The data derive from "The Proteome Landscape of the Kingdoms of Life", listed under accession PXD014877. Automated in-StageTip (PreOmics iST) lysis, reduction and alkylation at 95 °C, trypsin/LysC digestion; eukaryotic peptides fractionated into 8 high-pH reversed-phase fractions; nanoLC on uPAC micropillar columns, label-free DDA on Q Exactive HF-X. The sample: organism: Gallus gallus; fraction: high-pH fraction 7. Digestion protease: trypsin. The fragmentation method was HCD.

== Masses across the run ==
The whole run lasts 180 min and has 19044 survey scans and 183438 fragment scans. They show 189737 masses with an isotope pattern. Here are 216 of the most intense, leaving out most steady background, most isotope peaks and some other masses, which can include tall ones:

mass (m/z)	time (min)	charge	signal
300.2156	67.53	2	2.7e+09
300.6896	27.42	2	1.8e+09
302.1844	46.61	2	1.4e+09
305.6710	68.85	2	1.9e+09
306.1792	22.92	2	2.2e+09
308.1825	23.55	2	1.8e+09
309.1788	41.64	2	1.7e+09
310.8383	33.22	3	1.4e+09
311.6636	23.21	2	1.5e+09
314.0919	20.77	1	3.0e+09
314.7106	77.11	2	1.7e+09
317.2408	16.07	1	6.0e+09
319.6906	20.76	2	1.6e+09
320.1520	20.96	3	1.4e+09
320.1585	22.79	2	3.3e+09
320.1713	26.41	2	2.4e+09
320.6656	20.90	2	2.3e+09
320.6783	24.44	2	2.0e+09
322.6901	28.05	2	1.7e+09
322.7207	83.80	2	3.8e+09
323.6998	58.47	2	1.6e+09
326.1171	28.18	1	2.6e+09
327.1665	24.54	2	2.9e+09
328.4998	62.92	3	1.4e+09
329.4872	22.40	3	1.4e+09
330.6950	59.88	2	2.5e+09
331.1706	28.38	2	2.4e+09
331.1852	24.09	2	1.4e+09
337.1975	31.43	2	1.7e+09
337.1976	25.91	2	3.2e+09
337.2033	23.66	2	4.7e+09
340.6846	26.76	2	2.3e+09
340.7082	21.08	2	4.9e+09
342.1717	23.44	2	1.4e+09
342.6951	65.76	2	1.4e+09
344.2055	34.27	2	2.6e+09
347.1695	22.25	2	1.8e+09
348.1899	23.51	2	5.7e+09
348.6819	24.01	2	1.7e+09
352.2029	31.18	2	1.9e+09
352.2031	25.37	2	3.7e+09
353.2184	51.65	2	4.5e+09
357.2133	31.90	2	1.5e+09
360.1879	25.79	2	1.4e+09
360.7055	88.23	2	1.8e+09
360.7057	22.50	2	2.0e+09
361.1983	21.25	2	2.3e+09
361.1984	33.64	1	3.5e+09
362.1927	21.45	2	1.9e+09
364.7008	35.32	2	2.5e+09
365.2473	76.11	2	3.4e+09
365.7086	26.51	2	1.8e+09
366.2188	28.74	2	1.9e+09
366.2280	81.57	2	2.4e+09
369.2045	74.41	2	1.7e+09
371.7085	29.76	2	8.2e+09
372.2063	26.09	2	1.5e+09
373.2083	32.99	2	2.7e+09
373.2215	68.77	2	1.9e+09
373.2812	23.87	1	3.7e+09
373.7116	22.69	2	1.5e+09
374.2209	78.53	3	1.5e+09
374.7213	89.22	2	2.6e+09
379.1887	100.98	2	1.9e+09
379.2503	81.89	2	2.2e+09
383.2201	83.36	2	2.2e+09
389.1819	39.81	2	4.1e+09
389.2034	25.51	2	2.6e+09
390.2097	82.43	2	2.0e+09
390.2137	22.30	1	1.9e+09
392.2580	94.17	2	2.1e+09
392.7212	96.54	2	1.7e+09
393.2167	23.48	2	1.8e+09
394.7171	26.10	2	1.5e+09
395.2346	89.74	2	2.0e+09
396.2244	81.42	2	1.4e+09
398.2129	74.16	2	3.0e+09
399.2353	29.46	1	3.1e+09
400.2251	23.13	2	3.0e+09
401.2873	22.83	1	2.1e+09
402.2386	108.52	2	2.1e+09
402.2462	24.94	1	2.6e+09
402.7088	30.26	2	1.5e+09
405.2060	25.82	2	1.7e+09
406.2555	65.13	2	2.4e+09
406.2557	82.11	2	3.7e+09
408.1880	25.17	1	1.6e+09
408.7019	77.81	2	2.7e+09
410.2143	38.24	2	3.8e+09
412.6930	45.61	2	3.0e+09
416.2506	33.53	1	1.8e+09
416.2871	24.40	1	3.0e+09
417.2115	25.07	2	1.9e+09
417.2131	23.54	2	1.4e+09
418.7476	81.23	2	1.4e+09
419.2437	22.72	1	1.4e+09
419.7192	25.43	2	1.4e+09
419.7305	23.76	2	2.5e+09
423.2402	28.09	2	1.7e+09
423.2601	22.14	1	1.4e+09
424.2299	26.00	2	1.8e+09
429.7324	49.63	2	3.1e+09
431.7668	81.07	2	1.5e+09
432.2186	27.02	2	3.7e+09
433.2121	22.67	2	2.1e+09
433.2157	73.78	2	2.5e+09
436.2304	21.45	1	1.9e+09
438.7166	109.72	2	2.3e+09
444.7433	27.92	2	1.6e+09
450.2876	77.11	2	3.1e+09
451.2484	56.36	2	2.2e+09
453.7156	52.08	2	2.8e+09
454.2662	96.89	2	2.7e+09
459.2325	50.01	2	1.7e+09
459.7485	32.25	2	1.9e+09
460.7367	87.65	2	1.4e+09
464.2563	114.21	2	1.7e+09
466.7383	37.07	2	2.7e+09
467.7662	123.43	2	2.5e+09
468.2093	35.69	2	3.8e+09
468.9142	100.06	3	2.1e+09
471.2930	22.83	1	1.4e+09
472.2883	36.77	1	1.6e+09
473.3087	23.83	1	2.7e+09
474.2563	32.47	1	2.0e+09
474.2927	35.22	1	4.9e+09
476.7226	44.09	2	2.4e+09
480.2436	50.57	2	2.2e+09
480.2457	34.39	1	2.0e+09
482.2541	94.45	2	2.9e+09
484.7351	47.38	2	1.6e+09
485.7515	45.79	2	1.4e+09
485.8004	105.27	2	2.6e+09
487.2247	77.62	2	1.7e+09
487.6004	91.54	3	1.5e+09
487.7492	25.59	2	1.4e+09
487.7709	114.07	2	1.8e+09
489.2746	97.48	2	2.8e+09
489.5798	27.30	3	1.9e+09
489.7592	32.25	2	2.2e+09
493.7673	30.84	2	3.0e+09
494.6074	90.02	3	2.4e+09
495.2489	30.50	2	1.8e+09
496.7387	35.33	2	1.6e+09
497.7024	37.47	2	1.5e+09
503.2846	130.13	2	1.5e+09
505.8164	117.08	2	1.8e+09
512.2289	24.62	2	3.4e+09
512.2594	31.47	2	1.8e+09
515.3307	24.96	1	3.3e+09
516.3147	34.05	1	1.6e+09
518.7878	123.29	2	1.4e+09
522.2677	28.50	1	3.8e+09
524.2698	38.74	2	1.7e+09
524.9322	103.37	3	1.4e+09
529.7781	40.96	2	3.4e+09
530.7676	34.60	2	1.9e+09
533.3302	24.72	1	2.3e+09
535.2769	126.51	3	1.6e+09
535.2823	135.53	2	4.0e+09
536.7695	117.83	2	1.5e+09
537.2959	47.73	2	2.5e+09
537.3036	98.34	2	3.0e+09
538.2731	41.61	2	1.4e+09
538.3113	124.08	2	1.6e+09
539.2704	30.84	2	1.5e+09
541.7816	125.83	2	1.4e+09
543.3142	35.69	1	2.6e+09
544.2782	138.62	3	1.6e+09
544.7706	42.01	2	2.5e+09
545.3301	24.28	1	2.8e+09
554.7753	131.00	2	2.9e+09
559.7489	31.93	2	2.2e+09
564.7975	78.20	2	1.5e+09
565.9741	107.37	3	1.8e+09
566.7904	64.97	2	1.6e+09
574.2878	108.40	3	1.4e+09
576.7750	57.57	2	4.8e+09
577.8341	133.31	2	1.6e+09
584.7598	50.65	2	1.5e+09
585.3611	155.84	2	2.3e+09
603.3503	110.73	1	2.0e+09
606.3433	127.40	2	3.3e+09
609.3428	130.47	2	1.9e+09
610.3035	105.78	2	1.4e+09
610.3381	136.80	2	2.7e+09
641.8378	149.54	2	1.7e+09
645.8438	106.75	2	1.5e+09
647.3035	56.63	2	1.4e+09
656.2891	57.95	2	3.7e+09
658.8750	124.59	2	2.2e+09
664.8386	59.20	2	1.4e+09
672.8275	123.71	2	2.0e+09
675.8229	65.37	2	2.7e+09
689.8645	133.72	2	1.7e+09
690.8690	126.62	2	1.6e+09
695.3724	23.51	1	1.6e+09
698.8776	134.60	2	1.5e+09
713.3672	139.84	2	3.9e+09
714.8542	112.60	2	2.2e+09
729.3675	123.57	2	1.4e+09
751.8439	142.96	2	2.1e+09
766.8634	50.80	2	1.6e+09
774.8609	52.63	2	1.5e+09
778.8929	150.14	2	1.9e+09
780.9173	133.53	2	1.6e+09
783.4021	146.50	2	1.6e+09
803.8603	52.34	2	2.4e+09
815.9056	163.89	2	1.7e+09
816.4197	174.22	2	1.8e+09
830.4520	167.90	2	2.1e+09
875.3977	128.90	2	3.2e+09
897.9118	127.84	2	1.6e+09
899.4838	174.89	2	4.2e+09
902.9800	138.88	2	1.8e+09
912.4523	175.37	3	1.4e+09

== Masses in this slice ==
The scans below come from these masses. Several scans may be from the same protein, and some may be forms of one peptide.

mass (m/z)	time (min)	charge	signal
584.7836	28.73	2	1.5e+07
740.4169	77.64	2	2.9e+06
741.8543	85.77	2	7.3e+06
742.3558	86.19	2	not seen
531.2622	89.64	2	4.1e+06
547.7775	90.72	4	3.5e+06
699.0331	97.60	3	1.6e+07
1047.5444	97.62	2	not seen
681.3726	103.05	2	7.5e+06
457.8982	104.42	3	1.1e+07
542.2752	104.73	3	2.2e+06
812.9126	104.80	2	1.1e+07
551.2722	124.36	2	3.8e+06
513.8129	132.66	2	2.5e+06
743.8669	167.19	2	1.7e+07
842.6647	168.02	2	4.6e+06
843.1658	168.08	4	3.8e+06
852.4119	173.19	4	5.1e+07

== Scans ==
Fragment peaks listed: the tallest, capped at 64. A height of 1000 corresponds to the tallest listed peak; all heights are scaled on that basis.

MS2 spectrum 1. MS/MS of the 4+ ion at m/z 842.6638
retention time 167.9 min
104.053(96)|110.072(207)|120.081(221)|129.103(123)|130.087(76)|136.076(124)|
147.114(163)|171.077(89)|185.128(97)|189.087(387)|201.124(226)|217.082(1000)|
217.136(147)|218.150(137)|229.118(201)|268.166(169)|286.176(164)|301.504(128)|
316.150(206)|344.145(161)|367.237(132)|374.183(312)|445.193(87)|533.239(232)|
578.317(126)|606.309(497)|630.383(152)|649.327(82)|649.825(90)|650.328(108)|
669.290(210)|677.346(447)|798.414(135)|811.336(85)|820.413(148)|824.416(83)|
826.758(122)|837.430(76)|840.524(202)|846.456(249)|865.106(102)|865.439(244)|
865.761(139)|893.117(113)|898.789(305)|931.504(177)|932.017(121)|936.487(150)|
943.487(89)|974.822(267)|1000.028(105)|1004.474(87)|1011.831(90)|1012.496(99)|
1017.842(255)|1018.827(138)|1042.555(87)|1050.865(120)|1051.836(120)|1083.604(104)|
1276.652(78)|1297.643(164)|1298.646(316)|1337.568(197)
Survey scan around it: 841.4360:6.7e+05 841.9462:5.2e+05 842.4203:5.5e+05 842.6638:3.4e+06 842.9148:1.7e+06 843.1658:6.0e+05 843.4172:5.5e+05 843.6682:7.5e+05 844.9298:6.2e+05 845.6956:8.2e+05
Likeliest peptide: SEVEDLTDSFSSAHGIPSLSQDHSPIPLSSVK selected as M+1
Match confidence: 0.90
From: Nuclear factor related to kappa-B-binding protein (NFRKB, A0A8V0ZSK7)
Matched peaks: y1 = 147.114, y6 = 630.383, y8 = 840.524, y16(2+) = 846.456, y18(2+) = 931.504, y19(2+) = 1000.028, y24(3+) = 826.758, y25(3+) = 865.106, y26(3+) = 898.789, y27(3+) = 936.487, y28(3+) = 974.822, y29(3+) = 1017.842, y30(3+) = 1050.865, b2 = 217.082, b3 = 316.150, b4 = 445.193, y1-H2O = 129.103, y1-NH3 = 130.087, a2 = 189.087, internal-SL = 201.124, internal-EV = 229.118, internal-GIP = 268.166, internal-VED = 344.145, H immonium = 110.072, F immonium = 120.081, y25(3+) 13C = 865.439

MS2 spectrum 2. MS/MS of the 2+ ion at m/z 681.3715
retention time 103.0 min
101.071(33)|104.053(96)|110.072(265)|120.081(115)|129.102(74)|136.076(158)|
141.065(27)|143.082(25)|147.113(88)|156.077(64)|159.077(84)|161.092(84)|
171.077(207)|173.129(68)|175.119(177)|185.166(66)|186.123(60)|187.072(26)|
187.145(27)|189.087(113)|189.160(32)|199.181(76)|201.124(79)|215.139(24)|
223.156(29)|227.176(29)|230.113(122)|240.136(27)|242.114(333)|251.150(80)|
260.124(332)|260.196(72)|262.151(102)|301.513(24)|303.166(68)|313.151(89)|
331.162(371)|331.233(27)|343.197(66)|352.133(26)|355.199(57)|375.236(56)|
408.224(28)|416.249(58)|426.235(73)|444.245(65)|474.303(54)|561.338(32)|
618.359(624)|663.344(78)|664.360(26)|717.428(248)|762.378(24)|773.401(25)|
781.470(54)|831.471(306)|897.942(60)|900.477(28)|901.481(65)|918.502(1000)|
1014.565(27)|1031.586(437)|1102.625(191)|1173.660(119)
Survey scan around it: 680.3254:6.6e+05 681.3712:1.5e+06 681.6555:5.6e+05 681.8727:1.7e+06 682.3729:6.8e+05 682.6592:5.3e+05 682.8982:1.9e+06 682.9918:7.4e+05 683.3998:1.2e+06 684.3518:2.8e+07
Likeliest peptide: TSAALSNVGSVISR
Match confidence: 0.99
From: Tumor protein D52 like 2 (TPD52L2, A0A8V0ZVB1)
Matched peaks: y1 = 175.119, y2 = 262.151, y3 = 375.236, y4 = 474.303, y5 = 561.338, y6 = 618.359, y7 = 717.428, y8 = 831.471, y9 = 918.502, y10 = 1031.586, y11 = 1102.625, y12 = 1173.660, b2 = 189.087, b3 = 260.124, b4 = 331.162, b5 = 444.245, y9-NH3 = 901.481, y10-NH3 = 1014.565, b2-H2O = 171.077, b3-H2O = 242.114, b4-H2O = 313.151, b5-H2O = 426.235, a2 = 161.092, a4 = 303.166, a5 = 416.249, internal-SA-H2O = 141.065, internal-AA = 143.082, internal-SA = 159.077, internal-LS-CO = 173.129, internal-LS = 201.124, internal-SAA = 230.113, internal-SAAL = 343.197

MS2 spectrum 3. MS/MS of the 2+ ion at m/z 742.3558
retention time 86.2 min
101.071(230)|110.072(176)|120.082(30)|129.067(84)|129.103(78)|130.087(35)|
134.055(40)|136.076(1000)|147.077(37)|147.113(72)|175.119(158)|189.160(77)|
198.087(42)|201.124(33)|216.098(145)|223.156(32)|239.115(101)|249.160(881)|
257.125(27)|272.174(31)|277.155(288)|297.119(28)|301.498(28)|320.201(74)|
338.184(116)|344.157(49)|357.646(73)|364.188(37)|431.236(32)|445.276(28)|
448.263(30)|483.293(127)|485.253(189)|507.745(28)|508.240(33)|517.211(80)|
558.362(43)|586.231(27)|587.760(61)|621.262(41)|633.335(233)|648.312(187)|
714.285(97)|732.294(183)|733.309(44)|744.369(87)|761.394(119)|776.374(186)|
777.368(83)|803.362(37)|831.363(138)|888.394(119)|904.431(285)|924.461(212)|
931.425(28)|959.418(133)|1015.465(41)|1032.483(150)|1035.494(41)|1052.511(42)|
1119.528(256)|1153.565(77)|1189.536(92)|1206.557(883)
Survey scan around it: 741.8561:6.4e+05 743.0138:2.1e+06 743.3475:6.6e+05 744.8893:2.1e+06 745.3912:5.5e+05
Likeliest peptide: YLSSQQQYFYR selected as M+1
Match confidence: 0.99
From: Nuclear factor related to kappa-B-binding protein (NFRKB, A0A8V0ZSK7)
Matched peaks: y1 = 175.119, y2 = 338.184, y3 = 485.253, y4 = 648.312, y5 = 776.374, y6 = 904.431, y7 = 1032.483, y8 = 1119.528, y9 = 1206.557, b2 = 277.155, b3 = 364.188, y7-NH3 = 1015.465, y7-NH3(2+) = 508.240, y9-NH3 = 1189.536, a2 = 249.160, internal-SQ-H2O = 198.087, internal-LS = 201.124, internal-SQ = 216.098, internal-QQ = 257.125, internal-SQQ = 344.157, Q immonium = 101.071, F immonium = 120.082, Y immonium = 136.076

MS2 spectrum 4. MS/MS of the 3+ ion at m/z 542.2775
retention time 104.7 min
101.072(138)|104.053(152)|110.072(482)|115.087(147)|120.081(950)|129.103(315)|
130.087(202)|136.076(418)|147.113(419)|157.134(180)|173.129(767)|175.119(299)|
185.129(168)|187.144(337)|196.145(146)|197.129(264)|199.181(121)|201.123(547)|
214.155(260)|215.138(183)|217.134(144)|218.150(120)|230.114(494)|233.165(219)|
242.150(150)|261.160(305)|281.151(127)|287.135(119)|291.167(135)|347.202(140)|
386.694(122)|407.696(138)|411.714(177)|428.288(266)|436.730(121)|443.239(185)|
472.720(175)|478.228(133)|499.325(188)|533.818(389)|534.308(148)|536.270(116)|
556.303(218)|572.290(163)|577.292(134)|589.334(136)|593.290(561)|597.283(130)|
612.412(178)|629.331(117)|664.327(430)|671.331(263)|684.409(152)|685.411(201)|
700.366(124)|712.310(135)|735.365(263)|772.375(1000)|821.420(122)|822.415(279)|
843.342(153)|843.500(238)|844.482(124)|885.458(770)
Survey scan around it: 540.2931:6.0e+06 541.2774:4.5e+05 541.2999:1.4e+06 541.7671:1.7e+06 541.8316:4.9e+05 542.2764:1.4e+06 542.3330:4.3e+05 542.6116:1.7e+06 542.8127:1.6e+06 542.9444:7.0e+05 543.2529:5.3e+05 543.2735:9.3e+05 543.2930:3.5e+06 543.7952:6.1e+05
Likeliest peptide: LTQDLFTAAAGSSASGK
Match confidence: 0.90
From: Nuclear factor related to kappa-B-binding protein (NFRKB, A0A8V0ZSK7)
Matched peaks: y1 = 147.113, y3 = 291.167, y6 = 536.270, y7 = 593.290, y8 = 664.327, y9 = 735.365, b2 = 215.138, y1-H2O = 129.103, y1-NH3 = 130.087, b2-H2O = 197.129, b6-H2O = 700.366, a2 = 187.144, internal-AAGS = 287.135, Q immonium = 101.072, F immonium = 120.081

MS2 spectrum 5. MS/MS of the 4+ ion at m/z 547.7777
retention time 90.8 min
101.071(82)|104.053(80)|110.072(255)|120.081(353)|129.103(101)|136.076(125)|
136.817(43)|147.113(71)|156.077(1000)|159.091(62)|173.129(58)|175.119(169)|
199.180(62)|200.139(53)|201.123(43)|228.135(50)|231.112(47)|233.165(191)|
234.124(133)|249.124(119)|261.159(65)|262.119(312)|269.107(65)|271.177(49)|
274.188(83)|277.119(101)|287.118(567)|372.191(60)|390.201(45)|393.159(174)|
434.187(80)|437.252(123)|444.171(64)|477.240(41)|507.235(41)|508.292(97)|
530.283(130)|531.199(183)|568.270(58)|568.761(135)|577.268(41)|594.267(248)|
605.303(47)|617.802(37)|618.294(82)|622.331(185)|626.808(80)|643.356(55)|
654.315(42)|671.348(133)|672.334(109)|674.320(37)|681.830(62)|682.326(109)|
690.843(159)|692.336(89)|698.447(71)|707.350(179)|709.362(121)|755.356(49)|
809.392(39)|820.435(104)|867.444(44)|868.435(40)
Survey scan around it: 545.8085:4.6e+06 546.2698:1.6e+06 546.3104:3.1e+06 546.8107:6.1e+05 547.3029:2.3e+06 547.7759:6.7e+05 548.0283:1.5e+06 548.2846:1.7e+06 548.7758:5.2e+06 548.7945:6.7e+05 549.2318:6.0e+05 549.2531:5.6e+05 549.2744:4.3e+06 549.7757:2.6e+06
Likeliest peptide: [Carbamidomethyl]-QNLSKSWHDVQVSNAYVR
Match confidence: 0.35
Competing matches: QNLSKSWH[Carbamidomethyl]DVQVSNAYVR - 0.20; QNLSK[Carbamidomethyl]SWHDVQVSNAYVR - 0.20
From: Tumor protein D52 like 2 (TPD52L2, A0A8V0ZVB1), if the peptide is right
Matched peaks (first sequence): y1 = 175.119, y2 = 274.188, y3 = 437.252, y4 = 508.292, y5 = 622.331, y6 = 709.362, b9(2+) = 577.268, b10(2+) = 626.808, b11(2+) = 690.843, y5-NH3 = 605.303, y6-NH3 = 692.336, b9-H2O(2+) = 568.270, b9-NH3(2+) = 568.761, b10-H2O(2+) = 617.802, b10-NH3(2+) = 618.294, b11-H2O(2+) = 681.830, b11-NH3(2+) = 682.326, internal-VSNA = 372.191, Q immonium = 101.071, H immonium = 110.072, Y immonium = 136.076, W immonium = 159.091

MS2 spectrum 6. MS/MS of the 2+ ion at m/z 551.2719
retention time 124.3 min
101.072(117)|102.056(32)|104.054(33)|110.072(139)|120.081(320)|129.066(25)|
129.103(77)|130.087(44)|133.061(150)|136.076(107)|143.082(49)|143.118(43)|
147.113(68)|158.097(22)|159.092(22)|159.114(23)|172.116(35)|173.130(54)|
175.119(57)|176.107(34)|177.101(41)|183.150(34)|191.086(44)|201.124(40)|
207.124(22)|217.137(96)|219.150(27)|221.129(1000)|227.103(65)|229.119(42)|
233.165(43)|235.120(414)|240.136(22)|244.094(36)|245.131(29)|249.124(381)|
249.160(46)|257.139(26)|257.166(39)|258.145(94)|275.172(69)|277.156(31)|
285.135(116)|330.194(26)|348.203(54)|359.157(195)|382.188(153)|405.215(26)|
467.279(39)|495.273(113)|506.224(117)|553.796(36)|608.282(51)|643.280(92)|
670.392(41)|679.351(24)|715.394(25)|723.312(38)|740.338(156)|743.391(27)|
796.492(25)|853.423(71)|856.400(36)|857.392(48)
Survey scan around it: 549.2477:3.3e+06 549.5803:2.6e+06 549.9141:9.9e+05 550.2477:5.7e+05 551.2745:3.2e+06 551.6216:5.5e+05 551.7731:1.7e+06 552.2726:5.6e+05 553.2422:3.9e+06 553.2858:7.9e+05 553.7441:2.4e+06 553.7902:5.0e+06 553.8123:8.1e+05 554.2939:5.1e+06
Likeliest peptide: TFLPHFPEN
Match confidence: 0.99
From: Nuclear factor related to kappa-B-binding protein (NFRKB, A0A8V0ZSK7)
Matched peaks: y1 = 133.061, y3 = 359.157, y4 = 506.224, y5 = 643.280, y6 = 740.338, y7 = 853.423, b2 = 249.124, b6 = 743.391, y2-H2O = 244.094, y6-NH3 = 723.312, a2 = 221.129, a6 = 715.394, internal-PH-CO = 207.124, internal-PE = 227.103, internal-PH = 235.120, internal-FP = 245.131, internal-HF-CO = 257.139, internal-HF = 285.135, internal-LPH = 348.203, internal-PHF = 382.188, internal-FLPH = 495.273, internal-PHFPE = 608.282, E immonium = 102.056, H immonium = 110.072, F immonium = 120.081

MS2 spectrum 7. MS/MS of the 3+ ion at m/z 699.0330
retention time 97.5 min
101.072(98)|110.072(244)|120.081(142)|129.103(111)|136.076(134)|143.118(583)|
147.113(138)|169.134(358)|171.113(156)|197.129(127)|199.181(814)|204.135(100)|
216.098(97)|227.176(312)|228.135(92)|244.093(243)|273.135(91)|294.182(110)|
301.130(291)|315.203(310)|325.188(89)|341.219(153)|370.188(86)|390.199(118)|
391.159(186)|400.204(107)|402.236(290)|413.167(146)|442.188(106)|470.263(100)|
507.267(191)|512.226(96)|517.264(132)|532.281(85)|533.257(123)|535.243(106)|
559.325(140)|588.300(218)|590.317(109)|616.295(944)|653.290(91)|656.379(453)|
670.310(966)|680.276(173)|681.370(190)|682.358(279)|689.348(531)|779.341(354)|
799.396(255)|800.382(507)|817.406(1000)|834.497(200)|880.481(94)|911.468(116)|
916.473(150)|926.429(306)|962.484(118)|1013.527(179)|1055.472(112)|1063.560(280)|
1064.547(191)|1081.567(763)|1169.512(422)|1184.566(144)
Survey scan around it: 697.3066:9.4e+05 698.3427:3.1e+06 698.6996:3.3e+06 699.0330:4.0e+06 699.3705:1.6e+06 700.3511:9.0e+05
Likeliest peptide: GISATLHVTSNPVQTADSPAK selected as M+1
Match confidence: 0.99
From: Nuclear factor related to kappa-B-binding protein (NFRKB, A0A8V0ZSK7)
Matched peaks: y1 = 147.113, y3 = 315.203, y4 = 402.236, y5 = 517.264, y6 = 588.300, y7 = 689.348, y8 = 817.406, y9 = 916.473, y10 = 1013.527, y10(2+) = 507.267, b2 = 171.113, b11 = 1081.567, y1-H2O = 129.103, y8-H2O = 799.396, y8-NH3 = 800.382, y8-H2O(2+) = 400.204, b11-H2O = 1063.560, b11-NH3 = 1064.547, b11-H2O(2+) = 532.281, a2 = 143.118, internal-PV-CO = 169.134, internal-PV = 197.129, internal-VQ = 228.135, internal-PVQ = 325.188, Q immonium = 101.072, H immonium = 110.072

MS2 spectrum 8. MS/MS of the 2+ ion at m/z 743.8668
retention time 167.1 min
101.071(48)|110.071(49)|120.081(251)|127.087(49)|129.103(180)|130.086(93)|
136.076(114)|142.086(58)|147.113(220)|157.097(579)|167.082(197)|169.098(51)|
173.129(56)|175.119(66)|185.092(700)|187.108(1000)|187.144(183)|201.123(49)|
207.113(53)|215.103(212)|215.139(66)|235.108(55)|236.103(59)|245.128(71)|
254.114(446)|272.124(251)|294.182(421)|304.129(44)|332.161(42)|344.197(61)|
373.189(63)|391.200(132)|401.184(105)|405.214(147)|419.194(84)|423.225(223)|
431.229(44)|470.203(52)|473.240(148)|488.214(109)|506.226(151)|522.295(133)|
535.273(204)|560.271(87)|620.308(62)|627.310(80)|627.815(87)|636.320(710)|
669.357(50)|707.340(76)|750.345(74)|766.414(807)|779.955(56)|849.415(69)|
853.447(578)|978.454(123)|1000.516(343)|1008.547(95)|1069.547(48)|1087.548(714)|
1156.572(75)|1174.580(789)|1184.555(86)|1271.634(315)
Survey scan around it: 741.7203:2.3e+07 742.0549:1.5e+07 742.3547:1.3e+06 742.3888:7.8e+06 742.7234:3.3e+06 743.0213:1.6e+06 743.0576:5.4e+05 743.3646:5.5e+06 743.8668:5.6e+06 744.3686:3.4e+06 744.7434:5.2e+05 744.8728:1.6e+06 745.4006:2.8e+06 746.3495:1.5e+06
Likeliest peptide: DVPSSFSPFVEFK selected as M+1
Match confidence: 0.99
From: Nuclear factor related to kappa-B-binding protein (NFRKB, A0A8V0ZSK7)
Matched peaks: y1 = 147.113, y2 = 294.182, y3 = 423.225, y4 = 522.295, y5 = 669.357, y6 = 766.414, y7 = 853.447, y8 = 1000.516, y9 = 1087.548, y10 = 1174.580, y11 = 1271.634, y11(2+) = 636.320, b2 = 215.103, y1-H2O = 129.103, y1-NH3 = 130.086, y3-H2O = 405.214, y9-H2O(2+) = 535.273, y10-H2O = 1156.572, y11-H2O(2+) = 627.310, a2 = 187.108, internal-PS-CO = 157.097, internal-PS-H2O = 167.082, internal-PS = 185.092, internal-SF-CO = 207.113, internal-SF = 235.108, internal-PF = 245.128, internal-PSS-H2O = 254.114, internal-PSS = 272.124, internal-FSP = 332.161, internal-PFV = 344.197, internal-PSSF = 419.194, internal-SPFV = 431.229, internal-PFVE = 473.240, internal-PSSFS = 506.226, internal-PFVEF = 620.308, F immonium = 120.081, y11-H2O(2+) 13C = 627.815

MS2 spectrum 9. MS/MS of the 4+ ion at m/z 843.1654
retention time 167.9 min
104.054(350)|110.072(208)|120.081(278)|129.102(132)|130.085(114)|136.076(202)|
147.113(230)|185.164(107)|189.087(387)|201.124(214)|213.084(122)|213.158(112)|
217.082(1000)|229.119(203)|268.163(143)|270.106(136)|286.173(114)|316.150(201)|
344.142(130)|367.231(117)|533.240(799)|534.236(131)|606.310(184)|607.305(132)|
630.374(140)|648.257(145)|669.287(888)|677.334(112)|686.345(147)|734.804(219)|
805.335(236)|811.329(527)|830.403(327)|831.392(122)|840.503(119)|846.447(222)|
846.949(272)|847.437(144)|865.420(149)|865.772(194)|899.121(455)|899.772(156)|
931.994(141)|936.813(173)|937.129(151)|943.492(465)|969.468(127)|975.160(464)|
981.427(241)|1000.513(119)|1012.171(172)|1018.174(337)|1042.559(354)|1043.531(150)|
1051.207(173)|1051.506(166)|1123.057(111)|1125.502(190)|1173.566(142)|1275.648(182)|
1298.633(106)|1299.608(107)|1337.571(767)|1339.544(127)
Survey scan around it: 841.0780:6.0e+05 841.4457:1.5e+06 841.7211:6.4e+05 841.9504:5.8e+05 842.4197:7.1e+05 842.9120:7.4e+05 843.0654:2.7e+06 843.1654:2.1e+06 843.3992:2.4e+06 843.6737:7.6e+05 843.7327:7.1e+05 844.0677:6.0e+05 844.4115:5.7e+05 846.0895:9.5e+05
Likeliest peptide: SEVEDLTDSFSSAHGIPSLSQDHSPIPLSSVK selected as M+3
Match confidence: 0.40
Competing matches: SEVEDLTDSFSSAHGIPSLSQ[Deamidated]DHSPIPLSSVK selected as M+2 - 0.20
From: Nuclear factor related to kappa-B-binding protein (NFRKB, A0A8V0ZSK7), if the peptide is right
Matched peaks (first sequence): y1 = 147.113, y6 = 630.374, y8 = 840.503, y16(2+) = 846.447, b2 = 217.082, b3 = 316.150, y1-H2O = 129.102, y1-NH3 = 130.085, a2 = 189.087, H immonium = 110.072, F immonium = 120.081, y16(2+) 13C = 846.949

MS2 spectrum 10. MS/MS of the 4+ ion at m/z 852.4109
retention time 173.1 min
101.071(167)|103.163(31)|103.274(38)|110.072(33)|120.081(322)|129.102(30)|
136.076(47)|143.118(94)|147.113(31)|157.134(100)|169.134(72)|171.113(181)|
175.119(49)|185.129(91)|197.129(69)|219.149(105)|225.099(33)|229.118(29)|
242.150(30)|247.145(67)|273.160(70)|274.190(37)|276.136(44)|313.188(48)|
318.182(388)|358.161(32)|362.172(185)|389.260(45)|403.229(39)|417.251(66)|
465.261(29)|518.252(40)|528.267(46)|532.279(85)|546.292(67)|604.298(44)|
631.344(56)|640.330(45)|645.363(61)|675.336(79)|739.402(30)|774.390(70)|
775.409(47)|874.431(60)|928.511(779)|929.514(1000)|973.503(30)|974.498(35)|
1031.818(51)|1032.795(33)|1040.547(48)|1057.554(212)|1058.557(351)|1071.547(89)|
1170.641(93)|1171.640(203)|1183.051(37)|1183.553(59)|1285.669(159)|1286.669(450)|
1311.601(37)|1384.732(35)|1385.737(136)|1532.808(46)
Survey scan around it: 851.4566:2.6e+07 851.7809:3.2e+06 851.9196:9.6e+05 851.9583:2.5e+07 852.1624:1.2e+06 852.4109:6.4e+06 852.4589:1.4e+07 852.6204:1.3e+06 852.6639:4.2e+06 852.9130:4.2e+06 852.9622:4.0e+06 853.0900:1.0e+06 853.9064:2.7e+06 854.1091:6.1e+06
Likeliest peptide: unidentified

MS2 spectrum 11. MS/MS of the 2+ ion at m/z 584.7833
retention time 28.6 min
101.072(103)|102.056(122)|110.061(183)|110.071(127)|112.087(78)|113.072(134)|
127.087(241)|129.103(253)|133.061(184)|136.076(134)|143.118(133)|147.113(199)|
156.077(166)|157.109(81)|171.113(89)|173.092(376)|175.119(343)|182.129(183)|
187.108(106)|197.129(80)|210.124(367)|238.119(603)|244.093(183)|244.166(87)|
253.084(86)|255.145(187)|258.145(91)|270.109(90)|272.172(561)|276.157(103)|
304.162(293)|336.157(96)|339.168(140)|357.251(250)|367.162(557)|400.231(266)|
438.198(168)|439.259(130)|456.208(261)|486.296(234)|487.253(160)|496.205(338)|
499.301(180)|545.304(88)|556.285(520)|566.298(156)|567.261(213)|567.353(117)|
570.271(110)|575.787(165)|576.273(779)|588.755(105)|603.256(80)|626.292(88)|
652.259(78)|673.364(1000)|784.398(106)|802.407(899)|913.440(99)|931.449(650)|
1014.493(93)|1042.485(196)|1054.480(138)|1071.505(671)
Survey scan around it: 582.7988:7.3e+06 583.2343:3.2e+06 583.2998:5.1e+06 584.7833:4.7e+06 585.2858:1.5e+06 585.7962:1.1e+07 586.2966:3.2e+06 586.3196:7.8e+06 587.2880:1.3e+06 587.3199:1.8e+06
Likeliest peptide: PDPGESKGEPR
Match confidence: 0.95
From: CREB-binding protein (CREBBP, Q92793, Homo sapiens)
Matched peaks: y1 = 175.119, y2 = 272.172, y6 = 673.364, y7 = 802.407, y10 = 1071.505, b4 = 367.162, b5 = 496.205, y1-H2O = 157.109, y2-NH3 = 255.145, y7-H2O = 784.398, y10-NH3 = 1054.480, a4 = 339.168, parent-NH3(2+) = 576.273, internal-DPG = 270.109, E immonium = 102.056, R-NH3 immonium = 112.087

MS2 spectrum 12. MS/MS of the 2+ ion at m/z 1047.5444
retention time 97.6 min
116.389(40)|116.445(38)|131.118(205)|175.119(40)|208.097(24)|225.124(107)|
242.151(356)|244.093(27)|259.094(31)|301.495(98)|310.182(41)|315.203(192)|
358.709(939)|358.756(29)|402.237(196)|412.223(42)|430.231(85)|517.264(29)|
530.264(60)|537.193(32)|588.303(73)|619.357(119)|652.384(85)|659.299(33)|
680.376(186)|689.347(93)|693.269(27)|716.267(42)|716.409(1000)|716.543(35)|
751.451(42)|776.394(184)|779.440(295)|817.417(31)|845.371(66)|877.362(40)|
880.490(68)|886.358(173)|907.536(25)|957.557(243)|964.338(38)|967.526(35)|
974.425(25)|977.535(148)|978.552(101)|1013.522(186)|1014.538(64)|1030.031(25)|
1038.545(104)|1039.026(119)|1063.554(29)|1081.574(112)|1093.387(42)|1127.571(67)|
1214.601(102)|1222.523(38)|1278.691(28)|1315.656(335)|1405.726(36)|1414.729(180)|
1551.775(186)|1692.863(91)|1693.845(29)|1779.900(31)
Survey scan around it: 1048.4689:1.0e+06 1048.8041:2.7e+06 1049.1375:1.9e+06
Likeliest peptide: GISATLHVTSNPVQTADSPAK
Match confidence: 0.95
From: Nuclear factor related to kappa-B-binding protein (NFRKB, A0A8V0ZSK7)
Matched peaks: y3 = 315.203, y4 = 402.237, y5 = 517.264, y6 = 588.303, y7 = 689.347, y8 = 817.417, y10 = 1013.522, y11 = 1127.571, y12 = 1214.601, y13 = 1315.656, y14 = 1414.729, y15 = 1551.775, y15(2+) = 776.394, b5 = 430.231, b7 = 680.376, b8 = 779.440, b9 = 880.490, b10 = 967.526, b11 = 1081.574, b14 = 1405.726, b17 = 1692.863, b18 = 1779.900, b5-H2O = 412.223, b11-H2O = 1063.554, a7 = 652.384, a8 = 751.451, parent-H2O(2+) = 1038.545, parent-NH3(2+) = 1039.026

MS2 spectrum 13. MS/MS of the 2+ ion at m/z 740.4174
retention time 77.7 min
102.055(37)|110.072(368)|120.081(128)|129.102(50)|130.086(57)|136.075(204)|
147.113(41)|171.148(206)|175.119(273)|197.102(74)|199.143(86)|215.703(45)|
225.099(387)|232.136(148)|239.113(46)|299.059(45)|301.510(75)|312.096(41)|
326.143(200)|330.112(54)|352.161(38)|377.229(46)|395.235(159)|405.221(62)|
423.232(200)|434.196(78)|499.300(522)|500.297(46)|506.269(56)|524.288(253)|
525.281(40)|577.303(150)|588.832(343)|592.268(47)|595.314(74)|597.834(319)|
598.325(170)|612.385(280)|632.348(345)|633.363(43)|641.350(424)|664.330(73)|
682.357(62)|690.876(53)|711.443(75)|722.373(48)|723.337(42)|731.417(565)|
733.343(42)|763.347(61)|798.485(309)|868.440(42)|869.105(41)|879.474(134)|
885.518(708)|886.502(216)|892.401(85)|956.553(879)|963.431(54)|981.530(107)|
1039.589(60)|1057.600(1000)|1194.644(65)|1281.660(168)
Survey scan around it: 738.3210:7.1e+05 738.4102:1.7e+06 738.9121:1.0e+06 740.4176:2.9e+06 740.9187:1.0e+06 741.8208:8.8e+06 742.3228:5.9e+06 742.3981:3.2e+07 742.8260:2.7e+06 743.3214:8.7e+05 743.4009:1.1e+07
Likeliest peptide: VVSHTASSVLPQVR
Match confidence: 0.99
From: Nuclear factor related to kappa-B-binding protein (NFRKB, A0A8V0ZSK7)
Matched peaks: y1 = 175.119, y4 = 499.300, y5 = 612.385, y6 = 711.443, y7 = 798.485, y8 = 885.518, y9 = 956.553, y10 = 1057.600, y11 = 1194.644, y11(2+) = 597.834, y12(2+) = 641.350, y13(2+) = 690.876, b2 = 199.143, b4 = 423.232, b5 = 524.288, b6 = 595.314, b7 = 682.357, b9 = 868.440, b10 = 981.530, y10-H2O = 1039.589, y11-H2O(2+) = 588.832, y12-H2O(2+) = 632.348, b4-H2O = 405.221, b5-H2O = 506.269, b6-H2O = 577.303, b7-H2O = 664.330, a2 = 171.148, parent-H2O(2+) = 731.417, internal-SH-CO = 197.102, internal-SH = 225.099, internal-HT = 239.113, H immonium = 110.072

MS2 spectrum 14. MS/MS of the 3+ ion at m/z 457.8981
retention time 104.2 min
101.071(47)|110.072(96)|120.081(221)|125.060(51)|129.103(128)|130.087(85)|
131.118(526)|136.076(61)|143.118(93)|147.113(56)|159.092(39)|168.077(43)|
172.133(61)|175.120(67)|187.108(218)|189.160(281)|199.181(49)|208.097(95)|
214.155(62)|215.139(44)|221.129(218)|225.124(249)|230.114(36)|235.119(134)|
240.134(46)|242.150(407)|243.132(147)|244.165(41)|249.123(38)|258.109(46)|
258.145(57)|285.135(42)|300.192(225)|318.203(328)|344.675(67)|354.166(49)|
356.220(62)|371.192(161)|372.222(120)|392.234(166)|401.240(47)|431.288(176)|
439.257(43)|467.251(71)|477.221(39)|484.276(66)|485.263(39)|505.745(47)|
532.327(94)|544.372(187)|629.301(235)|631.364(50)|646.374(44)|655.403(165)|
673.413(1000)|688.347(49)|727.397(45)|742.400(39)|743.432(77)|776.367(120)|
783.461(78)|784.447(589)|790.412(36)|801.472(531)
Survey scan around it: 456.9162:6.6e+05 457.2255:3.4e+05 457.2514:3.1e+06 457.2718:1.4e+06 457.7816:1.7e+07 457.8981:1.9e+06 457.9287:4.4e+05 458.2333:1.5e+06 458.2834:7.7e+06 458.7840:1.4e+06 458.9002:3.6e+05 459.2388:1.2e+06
Compared with scan 6, this peptide measures about 270.14 Da heavier. Shared peaks include that scan's b2. Moved by the same mass: that scan's y3 to 629.301 (y5 here), y4 to 776.367 (y6 here).
Likeliest peptide: TFLPHFPENNR
Match confidence: 0.60
From: Nuclear factor related to kappa-B-binding protein (NFRKB, A0A8V0ZSK7), if the peptide is right
Matched peaks: y1 = 175.120, y5 = 629.301, y6 = 776.367, y8(2+) = 505.745, b2 = 249.123, a2 = 221.129, H immonium = 110.072, F immonium = 120.081

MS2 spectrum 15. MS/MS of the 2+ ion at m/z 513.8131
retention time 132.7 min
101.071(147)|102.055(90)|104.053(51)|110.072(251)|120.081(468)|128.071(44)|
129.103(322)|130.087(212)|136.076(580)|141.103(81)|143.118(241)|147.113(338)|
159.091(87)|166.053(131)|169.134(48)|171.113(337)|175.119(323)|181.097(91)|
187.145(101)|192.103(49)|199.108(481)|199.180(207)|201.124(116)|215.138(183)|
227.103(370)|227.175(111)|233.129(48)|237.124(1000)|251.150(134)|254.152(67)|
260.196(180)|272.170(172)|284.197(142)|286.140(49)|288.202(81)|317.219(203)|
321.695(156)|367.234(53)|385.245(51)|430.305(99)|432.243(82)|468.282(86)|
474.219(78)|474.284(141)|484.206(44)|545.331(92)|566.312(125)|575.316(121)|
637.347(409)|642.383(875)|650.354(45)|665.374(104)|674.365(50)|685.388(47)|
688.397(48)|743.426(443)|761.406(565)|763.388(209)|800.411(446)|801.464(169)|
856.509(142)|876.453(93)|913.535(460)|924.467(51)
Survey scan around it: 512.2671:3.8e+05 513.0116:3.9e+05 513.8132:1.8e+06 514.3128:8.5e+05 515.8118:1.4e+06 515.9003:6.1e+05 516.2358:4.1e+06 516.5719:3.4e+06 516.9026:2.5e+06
Likeliest peptide: LGLTPLDGLK
Match confidence: 0.99
From: Tumor protein D52 like 2 (TPD52L2, A0A8V0ZVB1)
Matched peaks: y1 = 147.113, y2 = 260.196, y3 = 317.219, y4 = 432.243, y5 = 545.331, y6 = 642.383, y6(2+) = 321.695, y7 = 743.426, y8 = 856.509, y9 = 913.535, b2 = 171.113, b3 = 284.197, b4 = 385.245, y1-H2O = 129.103, y1-NH3 = 130.087, b4-H2O = 367.234, a2 = 143.118, internal-LDG = 286.140

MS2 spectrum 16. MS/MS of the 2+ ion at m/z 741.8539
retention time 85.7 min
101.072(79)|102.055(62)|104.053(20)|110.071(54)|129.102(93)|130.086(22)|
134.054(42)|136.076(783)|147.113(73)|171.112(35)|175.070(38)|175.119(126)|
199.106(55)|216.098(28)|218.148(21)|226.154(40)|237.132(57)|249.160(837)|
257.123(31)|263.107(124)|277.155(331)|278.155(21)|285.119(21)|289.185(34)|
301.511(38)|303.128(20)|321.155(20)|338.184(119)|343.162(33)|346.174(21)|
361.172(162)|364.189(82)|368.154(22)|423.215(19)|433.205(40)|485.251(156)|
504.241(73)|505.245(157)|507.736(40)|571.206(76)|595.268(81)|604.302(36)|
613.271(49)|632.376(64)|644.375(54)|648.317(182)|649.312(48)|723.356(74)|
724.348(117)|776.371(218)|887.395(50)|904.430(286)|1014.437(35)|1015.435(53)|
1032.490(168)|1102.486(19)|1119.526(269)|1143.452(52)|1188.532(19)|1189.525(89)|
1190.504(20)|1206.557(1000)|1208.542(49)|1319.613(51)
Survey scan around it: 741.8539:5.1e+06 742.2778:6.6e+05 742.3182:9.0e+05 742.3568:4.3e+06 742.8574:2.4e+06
Likeliest peptide: YLSSQQQYFYR
Match confidence: 0.99
From: Nuclear factor related to kappa-B-binding protein (NFRKB, A0A8V0ZSK7)
Matched peaks: y1 = 175.119, y2 = 338.184, y3 = 485.251, y4 = 648.317, y5 = 776.371, y6 = 904.430, y7 = 1032.490, y8 = 1119.526, y9 = 1206.557, b2 = 277.155, b3 = 364.189, y2-NH3 = 321.155, y6-NH3 = 887.395, y8-NH3 = 1102.486, y9-H2O = 1188.532, y9-NH3 = 1189.525, y9-NH3(2+) = 595.268, b3-H2O = 346.174, b4-H2O = 433.205, a2 = 249.160, internal-SS = 175.070, internal-SQ = 216.098, internal-QQ = 257.123, internal-SSQ-H2O = 285.119, internal-SSQ = 303.128, Q immonium = 101.072, Y immonium = 136.076

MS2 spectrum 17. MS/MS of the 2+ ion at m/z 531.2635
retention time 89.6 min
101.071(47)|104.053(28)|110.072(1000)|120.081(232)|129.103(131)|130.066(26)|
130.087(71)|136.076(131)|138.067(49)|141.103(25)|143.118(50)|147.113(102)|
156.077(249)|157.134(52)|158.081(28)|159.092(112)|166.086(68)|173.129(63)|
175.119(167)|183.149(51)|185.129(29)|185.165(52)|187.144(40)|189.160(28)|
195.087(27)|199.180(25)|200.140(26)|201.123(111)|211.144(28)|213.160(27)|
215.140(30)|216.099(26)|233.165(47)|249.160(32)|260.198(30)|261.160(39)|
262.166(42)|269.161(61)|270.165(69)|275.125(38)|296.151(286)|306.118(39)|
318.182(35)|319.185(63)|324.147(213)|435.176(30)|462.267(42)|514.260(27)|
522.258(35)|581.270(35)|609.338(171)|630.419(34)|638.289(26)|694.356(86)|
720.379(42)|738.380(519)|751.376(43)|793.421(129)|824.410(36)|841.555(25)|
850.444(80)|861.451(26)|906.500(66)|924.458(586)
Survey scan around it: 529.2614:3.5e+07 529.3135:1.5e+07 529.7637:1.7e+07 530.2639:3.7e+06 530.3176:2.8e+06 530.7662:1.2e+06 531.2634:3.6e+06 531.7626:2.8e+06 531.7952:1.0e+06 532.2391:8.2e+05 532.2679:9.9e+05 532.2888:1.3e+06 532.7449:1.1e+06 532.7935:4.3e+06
Likeliest peptide: HWEFSSLR
Match confidence: 0.99
From: CREB-binding protein (CREBBP, Q92793, Homo sapiens) (or a close relative)
Matched peaks: y1 = 175.119, y4 = 462.267, y5 = 609.338, y6 = 738.380, y7 = 924.458, b2 = 324.147, b3-H2O = 435.176, a2 = 296.151, parent-H2O(2+) = 522.258, internal-SL-CO = 173.129, internal-SL = 201.123, H immonium = 110.072, F immonium = 120.081, W immonium = 159.092

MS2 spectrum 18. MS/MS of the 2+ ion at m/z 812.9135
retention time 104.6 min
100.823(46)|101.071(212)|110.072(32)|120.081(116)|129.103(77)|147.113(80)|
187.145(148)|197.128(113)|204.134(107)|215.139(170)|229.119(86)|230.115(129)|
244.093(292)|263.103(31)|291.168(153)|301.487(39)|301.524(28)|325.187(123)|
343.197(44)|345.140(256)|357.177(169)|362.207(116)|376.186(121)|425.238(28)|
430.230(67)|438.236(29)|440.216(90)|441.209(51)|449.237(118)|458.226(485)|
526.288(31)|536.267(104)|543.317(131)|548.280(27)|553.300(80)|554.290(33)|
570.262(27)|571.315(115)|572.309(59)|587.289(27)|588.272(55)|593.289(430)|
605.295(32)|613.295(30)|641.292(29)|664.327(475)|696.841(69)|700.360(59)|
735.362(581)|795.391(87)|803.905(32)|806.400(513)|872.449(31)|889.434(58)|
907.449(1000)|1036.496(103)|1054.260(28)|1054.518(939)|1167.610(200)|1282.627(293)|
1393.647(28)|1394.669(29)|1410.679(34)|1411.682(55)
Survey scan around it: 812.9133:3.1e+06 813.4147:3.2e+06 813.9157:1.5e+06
Same neutral mass as scan 4, at another charge and at about the same time. The peaks in common include scan 4's b2, y1, y3, y6, y7, y8 and y9.
Likeliest peptide: LTQDLFTAAAGSSASGK
Match confidence: 0.99
From: Nuclear factor related to kappa-B-binding protein (NFRKB, A0A8V0ZSK7)
Matched peaks: y1 = 147.113, y2 = 204.134, y3 = 291.168, y4 = 362.207, y5 = 449.237, y6 = 536.267, y7 = 593.289, y8 = 664.327, y9 = 735.362, y10 = 806.400, y11 = 907.449, y12 = 1054.518, y13 = 1167.610, y14 = 1282.627, y15 = 1410.679, b2 = 215.139, b3 = 343.197, b4 = 458.226, b5 = 571.315, y1-H2O = 129.103, y11-H2O = 889.434, y15-H2O(2+) = 696.841, b2-H2O = 197.128, b3-H2O = 325.187, b4-H2O = 440.216, b5-H2O = 553.300, b6-H2O = 700.360, b8-H2O = 872.449, a2 = 187.145, a4 = 430.230, a5 = 543.317, parent-H2O(2+) = 803.905, internal-DL = 229.119, internal-TQ = 230.115, internal-QD = 244.093, internal-TQD = 345.140, internal-QDL = 357.177, internal-DLF = 376.186, Q immonium = 101.071, F immonium = 120.081, y15 13C = 1411.682

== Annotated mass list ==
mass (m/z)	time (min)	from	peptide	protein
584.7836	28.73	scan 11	PDPGESKGEPR	CREBBP
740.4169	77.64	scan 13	VVSHTASSVLPQVR	NFRKB
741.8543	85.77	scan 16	YLSSQQQYFYR	NFRKB
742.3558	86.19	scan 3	YLSSQQQYFYR selected as M+1	NFRKB
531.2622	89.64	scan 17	HWEFSSLR	CREBBP (or a close relative)
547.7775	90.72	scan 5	[Carbamidomethyl]-QNLSKSWHDVQVSNAYVR (only a guess)	TPD52L2, if the peptide is right
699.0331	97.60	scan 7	GISATLHVTSNPVQTADSPAK selected as M+1	NFRKB
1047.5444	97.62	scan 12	GISATLHVTSNPVQTADSPAK	NFRKB
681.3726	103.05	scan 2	TSAALSNVGSVISR	TPD52L2
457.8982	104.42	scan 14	TFLPHFPENNR (uncertain)	NFRKB, if the peptide is right
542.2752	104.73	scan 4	LTQDLFTAAAGSSASGK	NFRKB
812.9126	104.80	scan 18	LTQDLFTAAAGSSASGK	NFRKB
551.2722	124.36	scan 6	TFLPHFPEN	NFRKB
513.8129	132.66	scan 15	LGLTPLDGLK	TPD52L2
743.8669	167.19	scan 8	DVPSSFSPFVEFK selected as M+1	NFRKB
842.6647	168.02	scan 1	SEVEDLTDSFSSAHGIPSLSQDHSPIPLSSVK selected as M+1	NFRKB
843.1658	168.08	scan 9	SEVEDLTDSFSSAHGIPSLSQDHSPIPLSSVK selected as M+3 (only a guess)	NFRKB, if the peptide is right
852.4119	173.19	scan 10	no label	-

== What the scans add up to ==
- Scans 1, 3, 4, 6, 7, 8, 12, 13, 16 and 18: 7 peptides of Nuclear factor related to kappa-B-binding protein (NFRKB, A0A8V0ZSK7). These scans cover residues 72-80, 135-145, 328-359, 440-452, 794-807 and 994-1031 of its 1308 residues. Scans 9 and 14 may belong here too.
- Scans 2 and 15: 2 peptides of Tumor protein D52 like 2 (TPD52L2, A0A8V0ZVB1). These scans cover residues 81-90 and 160-173 of its 248 residues. Scan 5 may belong here too.
- Scans 11 and 17: 2 peptides of CREB-binding protein (CREBBP, Q92793, Homo sapiens). These scans cover residues 1008-1018 and 1675-1682 of its 2442 residues. 1 of the peptides could also come from a close relative.